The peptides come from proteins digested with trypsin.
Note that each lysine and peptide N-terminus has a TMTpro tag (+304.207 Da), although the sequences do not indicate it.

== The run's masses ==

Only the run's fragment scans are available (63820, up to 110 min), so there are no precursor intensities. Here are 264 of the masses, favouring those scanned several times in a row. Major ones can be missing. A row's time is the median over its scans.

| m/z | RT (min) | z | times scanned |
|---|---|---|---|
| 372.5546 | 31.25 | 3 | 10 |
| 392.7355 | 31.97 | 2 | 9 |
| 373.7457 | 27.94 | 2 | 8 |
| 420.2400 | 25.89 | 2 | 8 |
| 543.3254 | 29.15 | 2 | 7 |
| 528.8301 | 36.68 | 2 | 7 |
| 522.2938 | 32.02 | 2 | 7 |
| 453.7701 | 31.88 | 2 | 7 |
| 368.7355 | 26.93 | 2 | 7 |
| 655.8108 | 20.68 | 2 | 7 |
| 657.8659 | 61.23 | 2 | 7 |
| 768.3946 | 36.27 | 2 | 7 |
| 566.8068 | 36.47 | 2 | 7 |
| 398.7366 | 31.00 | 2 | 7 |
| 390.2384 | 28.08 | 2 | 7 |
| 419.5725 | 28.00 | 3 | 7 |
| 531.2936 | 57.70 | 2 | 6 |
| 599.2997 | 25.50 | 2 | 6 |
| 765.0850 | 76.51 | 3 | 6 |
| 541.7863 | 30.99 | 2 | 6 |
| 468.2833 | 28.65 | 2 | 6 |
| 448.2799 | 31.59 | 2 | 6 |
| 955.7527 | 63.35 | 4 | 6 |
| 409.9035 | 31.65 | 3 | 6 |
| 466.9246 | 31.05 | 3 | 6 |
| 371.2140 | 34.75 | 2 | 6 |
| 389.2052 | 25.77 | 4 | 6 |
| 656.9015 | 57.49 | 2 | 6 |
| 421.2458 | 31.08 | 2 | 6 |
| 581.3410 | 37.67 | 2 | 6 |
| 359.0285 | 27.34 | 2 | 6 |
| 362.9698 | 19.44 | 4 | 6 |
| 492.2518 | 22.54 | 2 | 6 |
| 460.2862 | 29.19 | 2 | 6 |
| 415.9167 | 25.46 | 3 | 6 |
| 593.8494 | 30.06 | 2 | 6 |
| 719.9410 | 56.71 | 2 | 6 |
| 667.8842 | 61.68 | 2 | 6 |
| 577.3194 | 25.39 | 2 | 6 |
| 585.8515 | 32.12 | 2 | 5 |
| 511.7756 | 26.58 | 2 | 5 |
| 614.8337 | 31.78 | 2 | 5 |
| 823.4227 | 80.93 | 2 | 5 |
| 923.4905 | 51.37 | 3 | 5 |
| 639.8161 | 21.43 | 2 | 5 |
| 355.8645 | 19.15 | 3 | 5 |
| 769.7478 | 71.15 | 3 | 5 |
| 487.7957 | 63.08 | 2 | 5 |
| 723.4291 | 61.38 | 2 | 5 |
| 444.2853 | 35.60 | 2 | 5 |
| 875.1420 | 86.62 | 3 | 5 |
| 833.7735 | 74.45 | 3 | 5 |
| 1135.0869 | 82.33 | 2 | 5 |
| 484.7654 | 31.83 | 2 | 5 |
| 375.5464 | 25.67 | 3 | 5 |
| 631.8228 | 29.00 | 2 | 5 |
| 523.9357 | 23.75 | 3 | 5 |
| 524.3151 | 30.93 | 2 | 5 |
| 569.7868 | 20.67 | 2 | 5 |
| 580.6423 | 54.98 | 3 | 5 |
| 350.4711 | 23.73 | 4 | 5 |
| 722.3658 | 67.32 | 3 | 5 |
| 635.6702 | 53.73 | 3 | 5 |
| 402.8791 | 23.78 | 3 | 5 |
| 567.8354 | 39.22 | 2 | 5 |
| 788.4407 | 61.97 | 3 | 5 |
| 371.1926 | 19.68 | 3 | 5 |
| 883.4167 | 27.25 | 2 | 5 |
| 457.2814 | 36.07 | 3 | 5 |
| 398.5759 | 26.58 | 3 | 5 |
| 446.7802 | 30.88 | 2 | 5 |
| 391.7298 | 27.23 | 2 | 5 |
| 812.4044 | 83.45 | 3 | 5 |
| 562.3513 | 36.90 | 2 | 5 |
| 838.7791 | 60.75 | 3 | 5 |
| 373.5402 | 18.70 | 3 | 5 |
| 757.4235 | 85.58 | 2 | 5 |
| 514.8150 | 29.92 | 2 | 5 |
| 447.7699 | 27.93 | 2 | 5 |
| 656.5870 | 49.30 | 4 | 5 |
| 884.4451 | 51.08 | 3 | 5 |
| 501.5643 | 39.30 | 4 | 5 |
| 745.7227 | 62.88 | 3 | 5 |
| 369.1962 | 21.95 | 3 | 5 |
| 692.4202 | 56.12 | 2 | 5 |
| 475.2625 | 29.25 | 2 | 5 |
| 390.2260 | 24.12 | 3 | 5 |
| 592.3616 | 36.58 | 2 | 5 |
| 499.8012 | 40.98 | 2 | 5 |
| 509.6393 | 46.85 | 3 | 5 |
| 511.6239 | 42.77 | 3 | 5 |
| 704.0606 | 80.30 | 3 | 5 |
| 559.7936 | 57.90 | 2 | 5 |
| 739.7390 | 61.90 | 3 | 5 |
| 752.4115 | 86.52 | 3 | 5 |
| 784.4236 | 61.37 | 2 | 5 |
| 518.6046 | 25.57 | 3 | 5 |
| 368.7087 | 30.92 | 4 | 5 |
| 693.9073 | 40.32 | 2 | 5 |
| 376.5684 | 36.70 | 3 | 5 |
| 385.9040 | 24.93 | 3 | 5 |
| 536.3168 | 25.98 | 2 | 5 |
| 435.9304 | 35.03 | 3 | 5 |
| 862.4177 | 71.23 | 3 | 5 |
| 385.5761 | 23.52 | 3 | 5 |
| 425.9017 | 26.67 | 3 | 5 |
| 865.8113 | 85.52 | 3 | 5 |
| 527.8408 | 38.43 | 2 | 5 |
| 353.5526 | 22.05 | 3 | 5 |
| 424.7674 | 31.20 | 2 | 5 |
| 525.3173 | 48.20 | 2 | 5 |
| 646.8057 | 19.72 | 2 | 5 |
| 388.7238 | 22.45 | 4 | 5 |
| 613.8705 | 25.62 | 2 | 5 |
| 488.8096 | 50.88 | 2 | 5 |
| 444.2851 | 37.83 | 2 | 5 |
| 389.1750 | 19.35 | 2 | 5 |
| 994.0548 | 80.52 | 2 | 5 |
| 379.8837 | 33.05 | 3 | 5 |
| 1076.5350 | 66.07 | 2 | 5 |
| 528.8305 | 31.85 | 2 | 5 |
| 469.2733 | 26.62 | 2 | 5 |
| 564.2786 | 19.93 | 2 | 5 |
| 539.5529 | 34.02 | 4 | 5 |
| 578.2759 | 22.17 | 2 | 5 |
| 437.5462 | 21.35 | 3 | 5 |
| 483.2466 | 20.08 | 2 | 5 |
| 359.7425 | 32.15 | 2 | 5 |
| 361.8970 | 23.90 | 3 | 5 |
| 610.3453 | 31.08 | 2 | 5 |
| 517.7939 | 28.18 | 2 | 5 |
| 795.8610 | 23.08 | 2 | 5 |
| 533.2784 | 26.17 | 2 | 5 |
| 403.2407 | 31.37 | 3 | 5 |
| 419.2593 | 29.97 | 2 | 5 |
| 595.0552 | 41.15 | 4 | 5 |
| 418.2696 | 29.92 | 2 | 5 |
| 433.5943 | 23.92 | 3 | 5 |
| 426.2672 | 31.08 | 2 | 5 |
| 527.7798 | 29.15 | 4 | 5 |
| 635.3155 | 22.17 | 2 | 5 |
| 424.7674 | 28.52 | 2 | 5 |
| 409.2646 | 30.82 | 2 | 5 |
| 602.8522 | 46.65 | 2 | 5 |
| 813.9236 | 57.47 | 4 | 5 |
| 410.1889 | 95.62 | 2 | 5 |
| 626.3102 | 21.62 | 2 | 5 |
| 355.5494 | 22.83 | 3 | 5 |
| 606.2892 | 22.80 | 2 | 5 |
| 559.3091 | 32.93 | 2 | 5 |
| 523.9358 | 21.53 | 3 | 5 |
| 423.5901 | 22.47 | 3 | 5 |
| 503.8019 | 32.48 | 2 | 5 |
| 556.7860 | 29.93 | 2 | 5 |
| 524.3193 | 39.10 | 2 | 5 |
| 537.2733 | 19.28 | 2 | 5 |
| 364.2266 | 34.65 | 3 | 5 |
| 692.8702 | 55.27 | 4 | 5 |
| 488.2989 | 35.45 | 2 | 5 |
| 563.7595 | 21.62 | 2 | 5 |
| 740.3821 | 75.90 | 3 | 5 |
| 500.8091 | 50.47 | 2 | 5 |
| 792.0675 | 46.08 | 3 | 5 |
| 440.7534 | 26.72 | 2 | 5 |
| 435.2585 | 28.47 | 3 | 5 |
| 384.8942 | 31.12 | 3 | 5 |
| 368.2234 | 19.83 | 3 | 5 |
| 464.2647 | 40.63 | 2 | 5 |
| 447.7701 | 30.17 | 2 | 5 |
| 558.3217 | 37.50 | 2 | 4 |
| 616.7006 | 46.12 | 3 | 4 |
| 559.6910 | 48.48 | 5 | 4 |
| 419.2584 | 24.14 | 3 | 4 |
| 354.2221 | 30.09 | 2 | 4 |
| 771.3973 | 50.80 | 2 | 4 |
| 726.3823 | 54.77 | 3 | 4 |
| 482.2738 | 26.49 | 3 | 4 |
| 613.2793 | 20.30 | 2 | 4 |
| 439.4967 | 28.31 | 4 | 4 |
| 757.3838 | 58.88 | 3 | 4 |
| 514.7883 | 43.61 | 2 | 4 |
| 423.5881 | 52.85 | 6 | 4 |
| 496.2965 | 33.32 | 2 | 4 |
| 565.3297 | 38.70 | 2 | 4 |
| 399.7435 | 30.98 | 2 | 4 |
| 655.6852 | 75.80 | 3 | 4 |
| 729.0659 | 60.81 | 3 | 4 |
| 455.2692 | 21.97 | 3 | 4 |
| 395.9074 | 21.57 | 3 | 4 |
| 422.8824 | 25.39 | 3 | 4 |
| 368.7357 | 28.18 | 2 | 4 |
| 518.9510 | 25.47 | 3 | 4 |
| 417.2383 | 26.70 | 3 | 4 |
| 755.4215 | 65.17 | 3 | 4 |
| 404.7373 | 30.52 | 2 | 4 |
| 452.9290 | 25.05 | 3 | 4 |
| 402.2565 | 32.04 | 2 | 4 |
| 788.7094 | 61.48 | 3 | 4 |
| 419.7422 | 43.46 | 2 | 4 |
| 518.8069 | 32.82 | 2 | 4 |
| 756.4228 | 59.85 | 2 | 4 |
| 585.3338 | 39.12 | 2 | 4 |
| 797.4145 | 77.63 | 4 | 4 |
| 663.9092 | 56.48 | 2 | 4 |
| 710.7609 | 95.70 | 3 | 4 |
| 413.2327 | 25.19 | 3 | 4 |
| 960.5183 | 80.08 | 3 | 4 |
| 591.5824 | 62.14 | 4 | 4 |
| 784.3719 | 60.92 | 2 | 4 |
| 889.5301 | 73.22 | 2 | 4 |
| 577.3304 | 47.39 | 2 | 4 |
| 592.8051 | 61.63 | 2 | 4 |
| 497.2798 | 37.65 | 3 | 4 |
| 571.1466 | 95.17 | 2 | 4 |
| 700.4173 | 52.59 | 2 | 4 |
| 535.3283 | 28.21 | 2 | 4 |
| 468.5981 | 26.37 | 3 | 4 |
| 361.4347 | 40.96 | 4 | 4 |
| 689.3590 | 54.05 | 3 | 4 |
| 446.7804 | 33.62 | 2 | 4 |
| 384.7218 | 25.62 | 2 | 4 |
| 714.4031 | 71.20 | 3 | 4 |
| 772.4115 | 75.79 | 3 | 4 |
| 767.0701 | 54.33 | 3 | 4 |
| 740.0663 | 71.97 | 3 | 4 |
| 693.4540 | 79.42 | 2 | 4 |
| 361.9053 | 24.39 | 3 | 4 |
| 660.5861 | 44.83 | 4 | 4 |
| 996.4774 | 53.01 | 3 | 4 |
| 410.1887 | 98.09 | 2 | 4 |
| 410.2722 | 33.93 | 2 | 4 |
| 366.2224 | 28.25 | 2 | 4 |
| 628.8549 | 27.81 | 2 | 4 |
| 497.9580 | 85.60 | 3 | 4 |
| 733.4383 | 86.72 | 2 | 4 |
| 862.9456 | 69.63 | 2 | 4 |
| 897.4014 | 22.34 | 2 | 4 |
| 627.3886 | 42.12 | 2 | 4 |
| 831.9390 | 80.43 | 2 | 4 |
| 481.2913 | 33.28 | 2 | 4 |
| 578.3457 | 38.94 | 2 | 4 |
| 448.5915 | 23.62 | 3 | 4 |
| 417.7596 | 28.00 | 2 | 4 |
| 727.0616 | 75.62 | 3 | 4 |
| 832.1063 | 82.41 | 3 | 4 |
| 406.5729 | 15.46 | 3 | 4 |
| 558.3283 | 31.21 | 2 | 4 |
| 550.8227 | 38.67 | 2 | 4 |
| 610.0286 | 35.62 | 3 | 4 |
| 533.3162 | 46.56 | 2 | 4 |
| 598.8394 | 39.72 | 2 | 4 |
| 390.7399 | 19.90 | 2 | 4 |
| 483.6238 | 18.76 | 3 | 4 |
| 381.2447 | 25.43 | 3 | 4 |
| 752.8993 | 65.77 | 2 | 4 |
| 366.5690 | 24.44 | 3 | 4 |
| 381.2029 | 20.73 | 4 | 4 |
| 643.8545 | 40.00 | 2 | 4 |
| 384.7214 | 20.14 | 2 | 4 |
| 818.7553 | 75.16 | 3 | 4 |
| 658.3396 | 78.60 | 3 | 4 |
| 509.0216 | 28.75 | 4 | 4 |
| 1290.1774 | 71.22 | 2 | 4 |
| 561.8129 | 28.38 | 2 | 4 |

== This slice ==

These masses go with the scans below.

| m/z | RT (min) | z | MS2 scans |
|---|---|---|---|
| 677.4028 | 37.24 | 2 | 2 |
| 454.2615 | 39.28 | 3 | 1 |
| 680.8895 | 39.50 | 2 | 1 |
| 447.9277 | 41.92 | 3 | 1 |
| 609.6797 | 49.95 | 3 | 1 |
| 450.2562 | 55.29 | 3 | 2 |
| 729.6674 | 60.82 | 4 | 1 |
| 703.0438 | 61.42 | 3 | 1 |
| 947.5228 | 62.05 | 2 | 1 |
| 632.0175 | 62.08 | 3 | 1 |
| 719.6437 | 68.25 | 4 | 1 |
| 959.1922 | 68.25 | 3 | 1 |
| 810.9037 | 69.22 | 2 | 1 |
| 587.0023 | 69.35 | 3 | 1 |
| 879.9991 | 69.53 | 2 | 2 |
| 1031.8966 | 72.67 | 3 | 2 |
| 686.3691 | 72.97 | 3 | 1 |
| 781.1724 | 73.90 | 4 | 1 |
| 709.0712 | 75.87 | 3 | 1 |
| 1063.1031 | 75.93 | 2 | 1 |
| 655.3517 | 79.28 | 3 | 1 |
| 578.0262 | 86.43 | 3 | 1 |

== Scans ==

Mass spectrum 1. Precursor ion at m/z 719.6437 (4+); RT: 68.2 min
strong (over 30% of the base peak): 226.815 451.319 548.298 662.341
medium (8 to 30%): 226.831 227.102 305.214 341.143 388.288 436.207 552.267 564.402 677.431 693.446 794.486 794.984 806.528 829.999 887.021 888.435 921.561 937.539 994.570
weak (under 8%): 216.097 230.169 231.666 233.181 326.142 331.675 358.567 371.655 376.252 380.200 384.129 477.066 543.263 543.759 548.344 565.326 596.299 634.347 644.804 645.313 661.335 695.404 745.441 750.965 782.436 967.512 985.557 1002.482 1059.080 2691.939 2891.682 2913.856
Labelled peaks: 216.097 -> int(NT), 227.102 -> int(PE), 305.214 -> whole tag, 341.143 -> int(NPE), 376.252 -> b1, 451.319 -> y1, 548.298 -> b3, 564.402 -> y2, 634.347 -> a4, 645.313 -> b4-NH3, 662.341 -> b4, 677.431 -> y6++, 693.446 -> y3, 695.404 -> int(FKD), 750.965 -> y7++, 782.436 -> int(SFKD), 794.486 -> y8++, 806.528 -> y4, 829.999 -> y9++, 887.021 -> y10++, 888.435 -> b6, 921.561 -> y5, 937.539 -> y11++, 985.557 -> y12-H2O++, 994.570 -> y12++, 1002.482 -> b7, 1059.080 -> y13++
Leading candidate: AGDNPENTNASFKDLEIK (secure, 99%)

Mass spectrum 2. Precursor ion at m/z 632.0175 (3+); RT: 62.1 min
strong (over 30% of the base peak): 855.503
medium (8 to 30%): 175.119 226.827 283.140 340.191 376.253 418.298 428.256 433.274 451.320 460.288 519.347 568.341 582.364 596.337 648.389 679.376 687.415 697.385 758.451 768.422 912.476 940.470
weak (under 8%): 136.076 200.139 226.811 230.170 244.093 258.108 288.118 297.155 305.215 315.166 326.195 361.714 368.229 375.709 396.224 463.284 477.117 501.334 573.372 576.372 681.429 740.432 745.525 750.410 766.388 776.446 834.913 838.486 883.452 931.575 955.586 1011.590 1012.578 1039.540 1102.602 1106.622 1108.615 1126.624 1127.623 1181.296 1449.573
Labelled peaks: 136.076 -> imm. Y, 175.119 -> y1, 244.093 -> int(AN(+0.98)G), 283.140 -> int(PAN), 288.118 -> int(TAN(+0.98)), 297.155 -> int(NIS-H2O), 305.215 -> whole tag, 315.166 -> int(NIS), 376.253 -> b1, 396.224 -> int(PANI), 428.256 -> y8++, 433.274 -> b2, 460.288 -> y4, 568.341 -> a3, 573.372 -> y5, 596.337 -> b3, 679.376 -> b4-H2O, 687.415 -> y6, 697.385 -> b4, 740.432 -> a5, 750.410 -> b5-H2O, 758.451 -> y7, 768.422 -> b5, 838.486 -> y8-NH3, 855.503 -> y8, 883.452 -> b6, 912.476 -> a7, 940.470 -> b7, 1011.590 -> y10, 1039.540 -> b8, 1108.615 -> y11-H2O, 1126.624 -> y11, 1127.623 -> y11 isotope
Leading candidate: AGYTAN(+0.98)GVPANISVVR (secure, 99%)

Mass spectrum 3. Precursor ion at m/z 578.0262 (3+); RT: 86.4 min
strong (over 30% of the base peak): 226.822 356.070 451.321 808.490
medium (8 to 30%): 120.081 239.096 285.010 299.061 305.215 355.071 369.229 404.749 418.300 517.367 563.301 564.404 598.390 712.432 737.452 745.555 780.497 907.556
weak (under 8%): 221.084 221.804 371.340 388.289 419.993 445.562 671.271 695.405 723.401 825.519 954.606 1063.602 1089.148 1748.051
Labelled peaks: 120.081 -> imm. F, 305.215 -> whole tag, 404.749 -> y4-NH3++, 418.300 -> b1, 451.321 -> y1, 517.367 -> b2, 598.390 -> y2, 695.405 -> y3-NH3, 712.432 -> y3, 737.452 -> b4, 780.497 -> a5, 808.490 -> b5, 825.519 -> y4, 907.556 -> b6
Leading candidate: LVYGAVLNFK (secure, 99%)

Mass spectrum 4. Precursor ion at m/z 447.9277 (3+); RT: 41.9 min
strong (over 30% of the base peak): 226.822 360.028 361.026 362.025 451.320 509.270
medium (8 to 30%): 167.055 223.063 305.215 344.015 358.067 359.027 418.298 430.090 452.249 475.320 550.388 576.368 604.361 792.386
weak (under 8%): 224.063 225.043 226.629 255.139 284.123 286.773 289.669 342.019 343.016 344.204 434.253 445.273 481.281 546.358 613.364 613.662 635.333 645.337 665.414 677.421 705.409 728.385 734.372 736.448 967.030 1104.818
Labelled peaks: 284.123 -> int(PAD), 305.215 -> whole tag, 445.273 -> b2-CH4SO, 451.320 -> y1, 452.249 -> b1, 509.270 -> b2, 550.388 -> y2, 613.364 -> b4-CH4SO, 665.414 -> y3, 728.385 -> b5-CH4SO, 736.448 -> y4, 792.386 -> b5
Leading candidate: M(+15.99)GPADVK (secure, 99%)

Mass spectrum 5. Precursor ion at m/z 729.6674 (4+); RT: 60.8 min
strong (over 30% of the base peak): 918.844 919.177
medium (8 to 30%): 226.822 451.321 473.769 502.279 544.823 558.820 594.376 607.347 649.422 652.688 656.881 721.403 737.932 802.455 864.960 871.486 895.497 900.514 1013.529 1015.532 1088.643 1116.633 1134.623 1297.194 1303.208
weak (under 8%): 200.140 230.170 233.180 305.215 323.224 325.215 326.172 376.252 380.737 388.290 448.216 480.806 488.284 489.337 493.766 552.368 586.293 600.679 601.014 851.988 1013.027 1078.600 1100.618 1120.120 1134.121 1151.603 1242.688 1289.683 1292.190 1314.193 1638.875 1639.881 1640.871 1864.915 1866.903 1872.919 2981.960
Labelled peaks: 305.215 -> whole tag, 323.224 -> b3++, 325.215 -> y3++, 326.172 -> int(PVE), 376.252 -> b1, 380.737 -> b4++, 451.321 -> y1, 473.769 -> b6++, 480.806 -> y6++, 489.337 -> b2, 493.766 -> b7-NH3++, 502.279 -> b7++, 552.368 -> y2, 558.820 -> b8++, 594.376 -> y8++, 600.679 -> y14+++, 601.014 -> y14+++ isotope, 607.347 -> b9++, 649.422 -> y3, 652.688 -> b16+++, 656.881 -> b10++, 721.403 -> b11++, 737.932 -> y11++, 802.455 -> y12++, 851.988 -> y13++, 864.960 -> b14++, 900.514 -> y14++, 1078.600 -> y18++, 1088.643 -> a8, 1116.633 -> b8, 1134.121 -> b19++, 1134.623 -> b19++ isotope
Leading candidate: AIRDGEGLPVEGTEARPTLPTK (secure, 99%)

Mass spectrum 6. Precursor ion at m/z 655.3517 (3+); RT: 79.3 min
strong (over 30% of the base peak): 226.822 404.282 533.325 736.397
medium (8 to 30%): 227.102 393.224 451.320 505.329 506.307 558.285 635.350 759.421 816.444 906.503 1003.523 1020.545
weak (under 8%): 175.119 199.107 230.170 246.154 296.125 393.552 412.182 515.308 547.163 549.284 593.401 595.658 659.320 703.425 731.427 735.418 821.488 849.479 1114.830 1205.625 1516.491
Labelled peaks: 175.119 -> y1, 199.107 -> int(EP-CO), 227.102 -> int(EP), 246.154 -> y2, 393.224 -> y3, 404.282 -> b1, 412.182 -> int(PEGQ), 505.329 -> a2, 506.307 -> y4, 533.325 -> b2, 635.350 -> y5, 659.320 -> y12-NH3++, 731.427 -> a4, 736.397 -> y6, 759.421 -> b4, 816.444 -> b5, 849.479 -> y7, 906.503 -> y8, 1003.523 -> y9-NH3, 1020.545 -> y9, 1205.625 -> y11
Leading candidate: VEPEGQNGLTELFAR (secure, 99%)

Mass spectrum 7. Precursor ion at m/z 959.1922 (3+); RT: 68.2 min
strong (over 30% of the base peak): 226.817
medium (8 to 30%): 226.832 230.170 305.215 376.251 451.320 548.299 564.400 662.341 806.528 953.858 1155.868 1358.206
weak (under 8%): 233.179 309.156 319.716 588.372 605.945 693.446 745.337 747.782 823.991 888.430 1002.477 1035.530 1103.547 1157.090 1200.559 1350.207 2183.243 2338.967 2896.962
Same neutral mass as scan 1, in a different charge state and at about the same time. Recurring here: that scan's b3, b4, b6, b7, y1, y2, y3 and y4.
Labelled peaks: 305.215 -> whole tag, 376.251 -> b1, 451.320 -> y1, 548.299 -> b3, 564.400 -> y2, 662.341 -> b4, 693.446 -> y3, 806.528 -> y4, 888.430 -> b6, 1002.477 -> b7, 1035.530 -> b14++
Leading candidate: AGDNPENTNASFKDLEIK (secure, 99%)

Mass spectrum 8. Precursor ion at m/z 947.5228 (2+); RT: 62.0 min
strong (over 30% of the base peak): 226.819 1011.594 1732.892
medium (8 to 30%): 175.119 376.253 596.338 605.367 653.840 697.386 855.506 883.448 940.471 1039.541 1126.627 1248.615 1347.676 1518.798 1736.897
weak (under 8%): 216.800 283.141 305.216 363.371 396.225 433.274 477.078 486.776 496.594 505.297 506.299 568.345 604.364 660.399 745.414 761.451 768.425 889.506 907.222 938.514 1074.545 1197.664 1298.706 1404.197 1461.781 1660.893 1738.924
Same neutral mass as scan 2, in a different charge state and at about the same time. Shared peaks include scan 2's b5, b6, b7, b8, y1, y8, y10 and y11.
Labelled peaks: 175.119 -> y1, 283.141 -> int(PAN), 305.216 -> whole tag, 376.253 -> b1, 396.225 -> int(PANI), 433.274 -> b2, 506.299 -> y10++, 568.345 -> a3, 596.338 -> b3, 697.386 -> b4, 768.425 -> b5, 855.506 -> y8, 883.448 -> b6, 938.514 -> parent-H2O++, 940.471 -> b7, 1011.594 -> y10, 1039.541 -> b8, 1126.627 -> y11, 1197.664 -> y12, 1298.706 -> y13, 1461.781 -> y14, 1518.798 -> y15
Leading candidate: AGYTAN(+0.98)GVPANISVVR (secure, 99%)

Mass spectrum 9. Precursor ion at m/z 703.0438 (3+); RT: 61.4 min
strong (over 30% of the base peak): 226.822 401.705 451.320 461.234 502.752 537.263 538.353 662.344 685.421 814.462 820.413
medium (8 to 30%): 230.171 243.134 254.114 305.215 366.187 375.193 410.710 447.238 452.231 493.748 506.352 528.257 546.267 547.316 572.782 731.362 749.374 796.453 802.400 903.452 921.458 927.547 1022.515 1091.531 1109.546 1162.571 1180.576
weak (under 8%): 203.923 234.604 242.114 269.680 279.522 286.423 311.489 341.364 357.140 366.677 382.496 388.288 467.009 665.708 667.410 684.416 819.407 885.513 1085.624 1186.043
Labelled peaks: 243.134 -> int(LE), 269.680 -> y2++, 305.215 -> whole tag, 451.320 -> y1, 538.353 -> y2, 547.316 -> b2, 662.344 -> b3, 667.410 -> y3-H2O, 685.421 -> y3, 731.362 -> b4-H2O, 749.374 -> b4, 796.453 -> y4-H2O, 802.400 -> b5-H2O, 814.462 -> y4, 820.413 -> b5, 903.452 -> b6-H2O, 921.458 -> b6, 927.547 -> y5, 1022.515 -> b7, 1085.624 -> y7, 1091.531 -> b8-H2O, 1109.546 -> b8, 1162.571 -> b9-H2O, 1180.576 -> b9
Leading candidate: NQDSATTSALEFSK (secure, 99%)

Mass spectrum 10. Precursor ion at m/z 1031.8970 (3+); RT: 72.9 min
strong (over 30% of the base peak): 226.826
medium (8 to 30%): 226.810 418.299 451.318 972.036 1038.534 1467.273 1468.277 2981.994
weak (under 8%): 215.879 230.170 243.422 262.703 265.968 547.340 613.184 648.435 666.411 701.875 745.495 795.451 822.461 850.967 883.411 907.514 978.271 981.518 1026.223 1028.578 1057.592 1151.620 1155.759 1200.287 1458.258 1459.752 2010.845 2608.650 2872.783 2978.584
Labelled peaks: 418.299 -> b1, 451.318 -> y1, 547.340 -> b2, 666.411 -> y3, 795.451 -> y4, 822.461 -> b4, 850.967 -> b9++, 907.514 -> b10++, 972.036 -> b11++, 981.518 -> y6, 1026.223 -> parent-NH3+++, 1028.578 -> b12++, 1038.534 -> y7, 1151.620 -> y8
Leading candidate: LEFQTSEEKLEIGGEETNK (secure, 99%)

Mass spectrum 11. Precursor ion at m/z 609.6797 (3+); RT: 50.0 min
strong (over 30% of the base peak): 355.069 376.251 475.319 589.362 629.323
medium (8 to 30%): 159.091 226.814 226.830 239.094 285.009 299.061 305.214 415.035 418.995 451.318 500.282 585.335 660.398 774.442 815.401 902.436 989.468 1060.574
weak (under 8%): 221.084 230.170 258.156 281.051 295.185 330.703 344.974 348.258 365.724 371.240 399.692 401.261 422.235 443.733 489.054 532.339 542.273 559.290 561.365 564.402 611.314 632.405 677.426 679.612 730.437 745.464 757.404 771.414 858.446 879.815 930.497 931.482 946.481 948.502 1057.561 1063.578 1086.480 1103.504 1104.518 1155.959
Labelled peaks: 159.091 -> imm. W, 305.214 -> whole tag, 451.318 -> y1, 561.365 -> a3, 589.362 -> b3, 611.314 -> y8-NH3++, 632.405 -> a4, 660.398 -> b4, 757.404 -> b5-H2O, 1060.574 -> b7
Leading candidate: GQVADWVNTTK (outside chance, 30%)

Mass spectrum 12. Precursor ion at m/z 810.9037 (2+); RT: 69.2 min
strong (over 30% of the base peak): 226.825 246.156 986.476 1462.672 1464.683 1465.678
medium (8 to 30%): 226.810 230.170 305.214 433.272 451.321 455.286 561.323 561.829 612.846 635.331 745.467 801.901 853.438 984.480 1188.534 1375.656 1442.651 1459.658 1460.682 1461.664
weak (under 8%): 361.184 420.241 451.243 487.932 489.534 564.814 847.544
Labelled peaks: 246.156 -> y2, 305.214 -> whole tag, 361.184 -> y3, 433.272 -> b1, 635.331 -> b3, 801.901 -> parent-H2O++, 853.438 -> b5, 984.480 -> b6, 986.476 -> y8, 1188.534 -> y10, 1375.656 -> b9
Leading candidate: QSDFAMIYDAR (secure, 99%)

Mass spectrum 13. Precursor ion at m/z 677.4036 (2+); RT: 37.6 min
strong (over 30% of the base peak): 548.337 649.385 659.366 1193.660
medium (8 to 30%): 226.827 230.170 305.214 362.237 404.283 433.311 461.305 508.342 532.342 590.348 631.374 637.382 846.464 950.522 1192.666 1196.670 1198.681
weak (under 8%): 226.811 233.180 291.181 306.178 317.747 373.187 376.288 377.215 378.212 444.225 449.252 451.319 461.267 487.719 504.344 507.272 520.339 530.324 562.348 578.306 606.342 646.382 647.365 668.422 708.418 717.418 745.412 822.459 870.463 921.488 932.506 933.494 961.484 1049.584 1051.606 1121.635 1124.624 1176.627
Labelled peaks: 305.214 -> whole tag, 376.288 -> a1, 404.283 -> b1, 433.311 -> y1-H2O, 451.319 -> y1, 504.344 -> a2, 508.342 -> y2, 532.342 -> b2, 637.382 -> y3, 646.382 -> b3, 708.418 -> y4, 717.418 -> b4, 822.459 -> y5, 846.464 -> b5, 932.506 -> y6-H2O, 933.494 -> y6-NH3, 950.522 -> y6
Leading candidate: VQNAEGK (secure, 99%)

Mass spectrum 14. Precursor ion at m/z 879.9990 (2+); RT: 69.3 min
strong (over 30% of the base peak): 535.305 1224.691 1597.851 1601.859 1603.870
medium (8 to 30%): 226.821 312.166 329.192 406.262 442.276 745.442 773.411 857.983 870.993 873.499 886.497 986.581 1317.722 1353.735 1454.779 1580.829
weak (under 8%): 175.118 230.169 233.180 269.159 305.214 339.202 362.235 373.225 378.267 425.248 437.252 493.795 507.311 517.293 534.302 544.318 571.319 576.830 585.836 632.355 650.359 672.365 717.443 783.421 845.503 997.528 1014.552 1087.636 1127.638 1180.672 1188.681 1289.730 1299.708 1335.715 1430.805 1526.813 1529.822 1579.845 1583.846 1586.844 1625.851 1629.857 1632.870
Labelled peaks: 175.118 -> y1, 305.214 -> whole tag, 312.166 -> y3-NH3, 329.192 -> y3, 339.202 -> int(PLQ), 378.267 -> a1, 406.262 -> b1, 425.248 -> y4-NH3, 442.276 -> y4, 507.311 -> a2, 517.293 -> b2-H2O, 535.305 -> b2, 571.319 -> y5, 632.355 -> b3, 672.365 -> y6, 717.443 -> a4, 745.442 -> b4, 773.411 -> y7, 845.503 -> a5, 870.993 -> parent-H2O++, 873.499 -> b5, 886.497 -> y8, 986.581 -> b6, 997.528 -> y9-NH3, 1014.552 -> y9, 1087.636 -> b7, 1127.638 -> y10, 1188.681 -> b8, 1224.691 -> y11, 1289.730 -> a9, 1299.708 -> b9-H2O, 1317.722 -> b9, 1335.715 -> y12-H2O, 1353.735 -> y12, 1430.805 -> b10
Leading candidate: TEPLQITTELPGR (secure, 99%)

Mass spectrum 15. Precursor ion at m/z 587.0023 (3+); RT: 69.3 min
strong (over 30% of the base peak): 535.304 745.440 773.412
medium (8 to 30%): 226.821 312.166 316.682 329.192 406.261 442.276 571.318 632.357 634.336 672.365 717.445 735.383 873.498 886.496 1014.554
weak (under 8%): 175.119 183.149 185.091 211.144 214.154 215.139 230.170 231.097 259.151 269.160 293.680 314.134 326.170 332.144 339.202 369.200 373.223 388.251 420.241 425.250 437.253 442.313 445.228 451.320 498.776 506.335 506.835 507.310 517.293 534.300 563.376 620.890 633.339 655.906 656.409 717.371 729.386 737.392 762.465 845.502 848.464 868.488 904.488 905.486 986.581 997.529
Same neutral mass as scan 14, at another charge and at about the same time. Shared peaks include that scan's y1, y3, y4, y5, y6, y7, y8 and y9.
Labelled peaks: 175.119 -> y1, 183.149 -> int(PL-CO), 211.144 -> int(PL), 215.139 -> int(IT), 231.097 -> int(TE), 312.166 -> y3-NH3, 314.134 -> int(TTE-H2O), 329.192 -> y3, 332.144 -> int(TTE), 339.202 -> int(PLQ), 406.261 -> b1, 425.250 -> y4-NH3, 442.276 -> y4, 445.228 -> int(ITTE), 498.776 -> y9-H2O++, 507.310 -> a2, 517.293 -> b2-H2O, 535.304 -> b2, 571.318 -> y5, 632.357 -> b3, 672.365 -> y6, 717.445 -> a4, 745.440 -> b4, 773.412 -> y7, 845.502 -> a5, 868.488 -> y8-H2O, 873.498 -> b5, 886.496 -> y8, 986.581 -> b6, 997.529 -> y9-NH3, 1014.554 -> y9
Leading candidate: TEPLQITTELPGR (secure, 99%)
Another precursor seems to contribute: DVDTLGMADIEKK (4+, m/z 587.59): 451.320 -> y1, 634.336 -> b3, 735.383 -> b4, 848.464 -> b5, 905.486 -> b6

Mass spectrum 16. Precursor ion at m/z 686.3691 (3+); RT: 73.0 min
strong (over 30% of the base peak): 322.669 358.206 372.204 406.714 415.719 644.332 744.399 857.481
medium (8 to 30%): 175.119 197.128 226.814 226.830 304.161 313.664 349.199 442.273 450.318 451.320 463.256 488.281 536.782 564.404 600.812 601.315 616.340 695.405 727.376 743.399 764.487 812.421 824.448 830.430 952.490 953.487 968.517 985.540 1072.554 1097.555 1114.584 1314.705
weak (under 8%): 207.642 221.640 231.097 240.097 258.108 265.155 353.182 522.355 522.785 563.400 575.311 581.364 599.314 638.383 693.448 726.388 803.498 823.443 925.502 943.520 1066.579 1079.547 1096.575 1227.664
Labelled peaks: 175.119 -> y1, 221.640 -> b1++, 240.097 -> int(EQ-H2O), 258.108 -> int(EQ), 265.155 -> b2++, 304.161 -> y2, 313.664 -> b3-H2O++, 322.669 -> b3++, 372.204 -> b4++, 406.714 -> b5-H2O++, 415.719 -> b5++, 442.273 -> b1, 463.256 -> b6-H2O++, 488.281 -> y4, 536.782 -> b7++, 599.314 -> y5-NH3, 600.812 -> b8++, 601.315 -> b8++ isotope, 616.340 -> y5, 644.332 -> b3, 726.388 -> y6-H2O, 727.376 -> y6-NH3, 743.399 -> b4, 744.399 -> y6, 812.421 -> b5-H2O, 830.430 -> b5, 857.481 -> y7, 925.502 -> b6-H2O, 943.520 -> b6, 968.517 -> y8-NH3, 985.540 -> y8, 1072.554 -> b7, 1096.575 -> y9-H2O, 1097.555 -> y9-NH3, 1114.584 -> y9, 1227.664 -> y10, 1314.705 -> y11
Leading candidate: HSDVSLEQLQQALER (secure, 99%)

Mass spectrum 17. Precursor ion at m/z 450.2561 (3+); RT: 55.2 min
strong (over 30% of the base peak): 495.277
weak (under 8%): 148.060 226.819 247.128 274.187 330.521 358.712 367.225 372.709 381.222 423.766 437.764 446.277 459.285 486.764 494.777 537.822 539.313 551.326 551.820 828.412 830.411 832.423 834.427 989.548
Labelled peaks: 148.060 -> y1, 247.128 -> y2, 372.709 -> b3-NH3++, 381.222 -> b3++, 437.764 -> b4++, 486.764 -> b5-NH3++, 495.277 -> b5++, 551.820 -> b6++, 989.548 -> b5
Leading candidate: RYHLDIVE (secure, 99%)

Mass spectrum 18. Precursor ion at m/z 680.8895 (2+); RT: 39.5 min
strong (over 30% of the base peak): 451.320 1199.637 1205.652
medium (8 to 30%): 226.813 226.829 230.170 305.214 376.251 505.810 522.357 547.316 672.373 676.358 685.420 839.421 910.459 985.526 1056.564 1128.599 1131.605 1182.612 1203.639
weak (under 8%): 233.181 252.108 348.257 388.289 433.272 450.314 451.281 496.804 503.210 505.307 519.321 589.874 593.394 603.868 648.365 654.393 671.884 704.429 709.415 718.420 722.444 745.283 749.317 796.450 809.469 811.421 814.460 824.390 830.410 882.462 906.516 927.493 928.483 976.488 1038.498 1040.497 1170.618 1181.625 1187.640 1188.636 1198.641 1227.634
Labelled peaks: 305.214 -> whole tag, 348.257 -> a1, 376.251 -> b1, 433.272 -> b2, 451.320 -> y1, 519.321 -> a3, 522.357 -> y2, 547.316 -> b3, 648.365 -> a4, 671.884 -> parent-H2O++, 672.373 -> parent-NH3++, 676.358 -> b4, 685.420 -> y3, 796.450 -> y4-H2O, 811.421 -> a5, 814.460 -> y4, 839.421 -> b5, 882.462 -> a6, 910.459 -> b6, 985.526 -> y6
Leading candidate: AGNEYAK (secure, 99%)

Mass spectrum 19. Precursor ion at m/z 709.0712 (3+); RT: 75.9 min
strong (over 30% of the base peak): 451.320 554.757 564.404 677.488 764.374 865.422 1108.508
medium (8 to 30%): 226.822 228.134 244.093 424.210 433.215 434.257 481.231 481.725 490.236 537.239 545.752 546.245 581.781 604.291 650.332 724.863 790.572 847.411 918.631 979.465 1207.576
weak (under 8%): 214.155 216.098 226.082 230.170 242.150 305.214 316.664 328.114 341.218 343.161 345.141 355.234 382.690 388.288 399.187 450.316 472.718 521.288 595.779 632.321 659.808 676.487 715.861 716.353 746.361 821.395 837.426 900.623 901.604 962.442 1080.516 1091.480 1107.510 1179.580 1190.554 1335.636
Labelled peaks: 214.155 -> int(QL-CO), 216.098 -> int(NT), 226.082 -> int(EN-H2O), 228.134 -> int(VQ), 242.150 -> int(QL), 244.093 -> int(EN), 305.214 -> whole tag, 341.218 -> int(VQL), 343.161 -> int(NEV), 345.141 -> int(ENT), 355.234 -> int(QLL), 434.257 -> b1, 451.320 -> y1, 521.288 -> b2, 564.404 -> y2, 632.321 -> b3-H2O, 650.332 -> b3, 677.488 -> y3, 746.361 -> b4-H2O, 764.374 -> b4, 790.572 -> y4, 837.426 -> a5, 847.411 -> b5-H2O, 865.422 -> b5, 901.604 -> y5-NH3, 918.631 -> y5, 962.442 -> b6-NH3, 979.465 -> b6, 1080.516 -> a7, 1091.480 -> b7-NH3, 1108.508 -> b7, 1179.580 -> a8, 1190.554 -> b8-NH3, 1207.576 -> b8, 1335.636 -> b9
Leading candidate: ESENTNEVQLLLK (secure, 99%)

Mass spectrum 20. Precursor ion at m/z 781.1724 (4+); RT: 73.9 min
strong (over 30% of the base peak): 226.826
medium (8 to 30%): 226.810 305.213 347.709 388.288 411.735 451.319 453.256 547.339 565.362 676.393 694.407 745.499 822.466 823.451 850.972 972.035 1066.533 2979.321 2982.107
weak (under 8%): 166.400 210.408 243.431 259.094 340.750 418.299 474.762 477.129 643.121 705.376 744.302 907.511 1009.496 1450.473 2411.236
Compared with scan 10, this peptide measures about 27.99 Da heavier. The peaks in common include that scan's b1, b2, b4, b9++, b10++, b11++ and y1. Moved by the same mass: scan 10's y4 to 823.451, y7 to 1066.533.
Labelled peaks: 305.213 -> whole tag, 347.709 -> y3++, 418.299 -> b1, 451.319 -> y1, 547.339 -> b2, 565.362 -> y2, 676.393 -> b3-H2O, 694.407 -> b3, 822.466 -> b4, 823.451 -> y4, 850.972 -> b9++, 907.511 -> b10++, 972.035 -> b11++, 1066.533 -> y7, 2411.236 -> b16-NH3
Leading candidate: LEFQTSEEKLEIGGEET(+27.99)NK (probable, 85%)

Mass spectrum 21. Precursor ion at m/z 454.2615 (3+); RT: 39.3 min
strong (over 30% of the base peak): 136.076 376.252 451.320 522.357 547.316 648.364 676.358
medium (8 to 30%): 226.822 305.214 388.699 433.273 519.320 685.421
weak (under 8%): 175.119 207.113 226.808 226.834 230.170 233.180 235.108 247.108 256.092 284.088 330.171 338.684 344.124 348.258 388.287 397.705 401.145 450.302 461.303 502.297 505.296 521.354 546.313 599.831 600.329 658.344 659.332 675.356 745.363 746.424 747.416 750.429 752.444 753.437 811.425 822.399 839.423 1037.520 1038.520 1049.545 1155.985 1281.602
Same neutral mass as scan 18, in a different charge state and at about the same time. Shared peaks include scan 18's b1, b2, b3, b4, b5, y1, y2 and y3.
Labelled peaks: 136.076 -> imm. Y, 207.113 -> int(YA-CO), 235.108 -> int(YA), 305.214 -> whole tag, 348.258 -> a1, 376.252 -> b1, 433.273 -> b2, 451.320 -> y1, 519.320 -> a3, 522.357 -> y2, 547.316 -> b3, 648.364 -> a4, 658.344 -> b4-H2O, 659.332 -> b4-NH3, 676.358 -> b4, 685.421 -> y3, 811.425 -> a5, 822.399 -> b5-NH3, 839.423 -> b5
Leading candidate: AGNEYAK (secure, 99%)

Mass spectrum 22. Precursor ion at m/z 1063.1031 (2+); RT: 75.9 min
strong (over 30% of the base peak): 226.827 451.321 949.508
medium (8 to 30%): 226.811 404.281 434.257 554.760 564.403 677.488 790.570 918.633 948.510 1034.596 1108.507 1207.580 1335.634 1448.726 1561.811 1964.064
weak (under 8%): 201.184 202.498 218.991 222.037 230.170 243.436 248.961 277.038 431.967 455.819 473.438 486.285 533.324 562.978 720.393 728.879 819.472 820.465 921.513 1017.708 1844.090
Same neutral mass as scan 19, in a different charge state and at about the same time. Shared peaks include scan 19's b7, b8, b9, y1, y2, y3, y4 and y5.
Labelled peaks: 434.257 -> b1, 451.321 -> y1, 564.403 -> y2, 677.488 -> y3, 790.570 -> y4, 918.633 -> y5, 1017.708 -> y6, 1108.507 -> b7, 1207.580 -> b8, 1335.634 -> b9, 1448.726 -> b10, 1561.811 -> b11
Leading candidate: ESENTNEVQLLLK (secure, 99%)

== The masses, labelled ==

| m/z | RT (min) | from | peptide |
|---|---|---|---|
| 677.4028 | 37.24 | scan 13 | VQNAEGK |
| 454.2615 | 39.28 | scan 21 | AGNEYAK |
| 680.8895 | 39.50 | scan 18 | AGNEYAK |
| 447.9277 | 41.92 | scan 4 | M(+15.99)GPADVK |
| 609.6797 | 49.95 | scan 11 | GQVADWVNTTK (only a guess) |
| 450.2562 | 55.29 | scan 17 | RYHLDIVE |
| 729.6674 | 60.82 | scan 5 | AIRDGEGLPVEGTEARPTLPTK |
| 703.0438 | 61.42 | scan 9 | NQDSATTSALEFSK |
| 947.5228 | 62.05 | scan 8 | AGYTAN(+0.98)GVPANISVVR |
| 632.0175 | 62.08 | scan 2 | AGYTAN(+0.98)GVPANISVVR |
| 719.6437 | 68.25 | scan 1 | AGDNPENTNASFKDLEIK |
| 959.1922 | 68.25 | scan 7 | AGDNPENTNASFKDLEIK |
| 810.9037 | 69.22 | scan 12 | QSDFAMIYDAR |
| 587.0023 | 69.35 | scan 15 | TEPLQITTELPGR |
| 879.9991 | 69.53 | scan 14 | TEPLQITTELPGR |
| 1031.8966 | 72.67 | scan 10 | LEFQTSEEKLEIGGEETNK |
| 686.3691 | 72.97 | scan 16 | HSDVSLEQLQQALER |
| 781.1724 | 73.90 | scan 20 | LEFQTSEEKLEIGGEET(+27.99)NK |
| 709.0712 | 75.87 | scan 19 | ESENTNEVQLLLK |
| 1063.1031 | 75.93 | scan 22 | ESENTNEVQLLLK |
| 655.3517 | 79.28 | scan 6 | VEPEGQNGLTELFAR |
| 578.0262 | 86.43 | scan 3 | LVYGAVLNFK |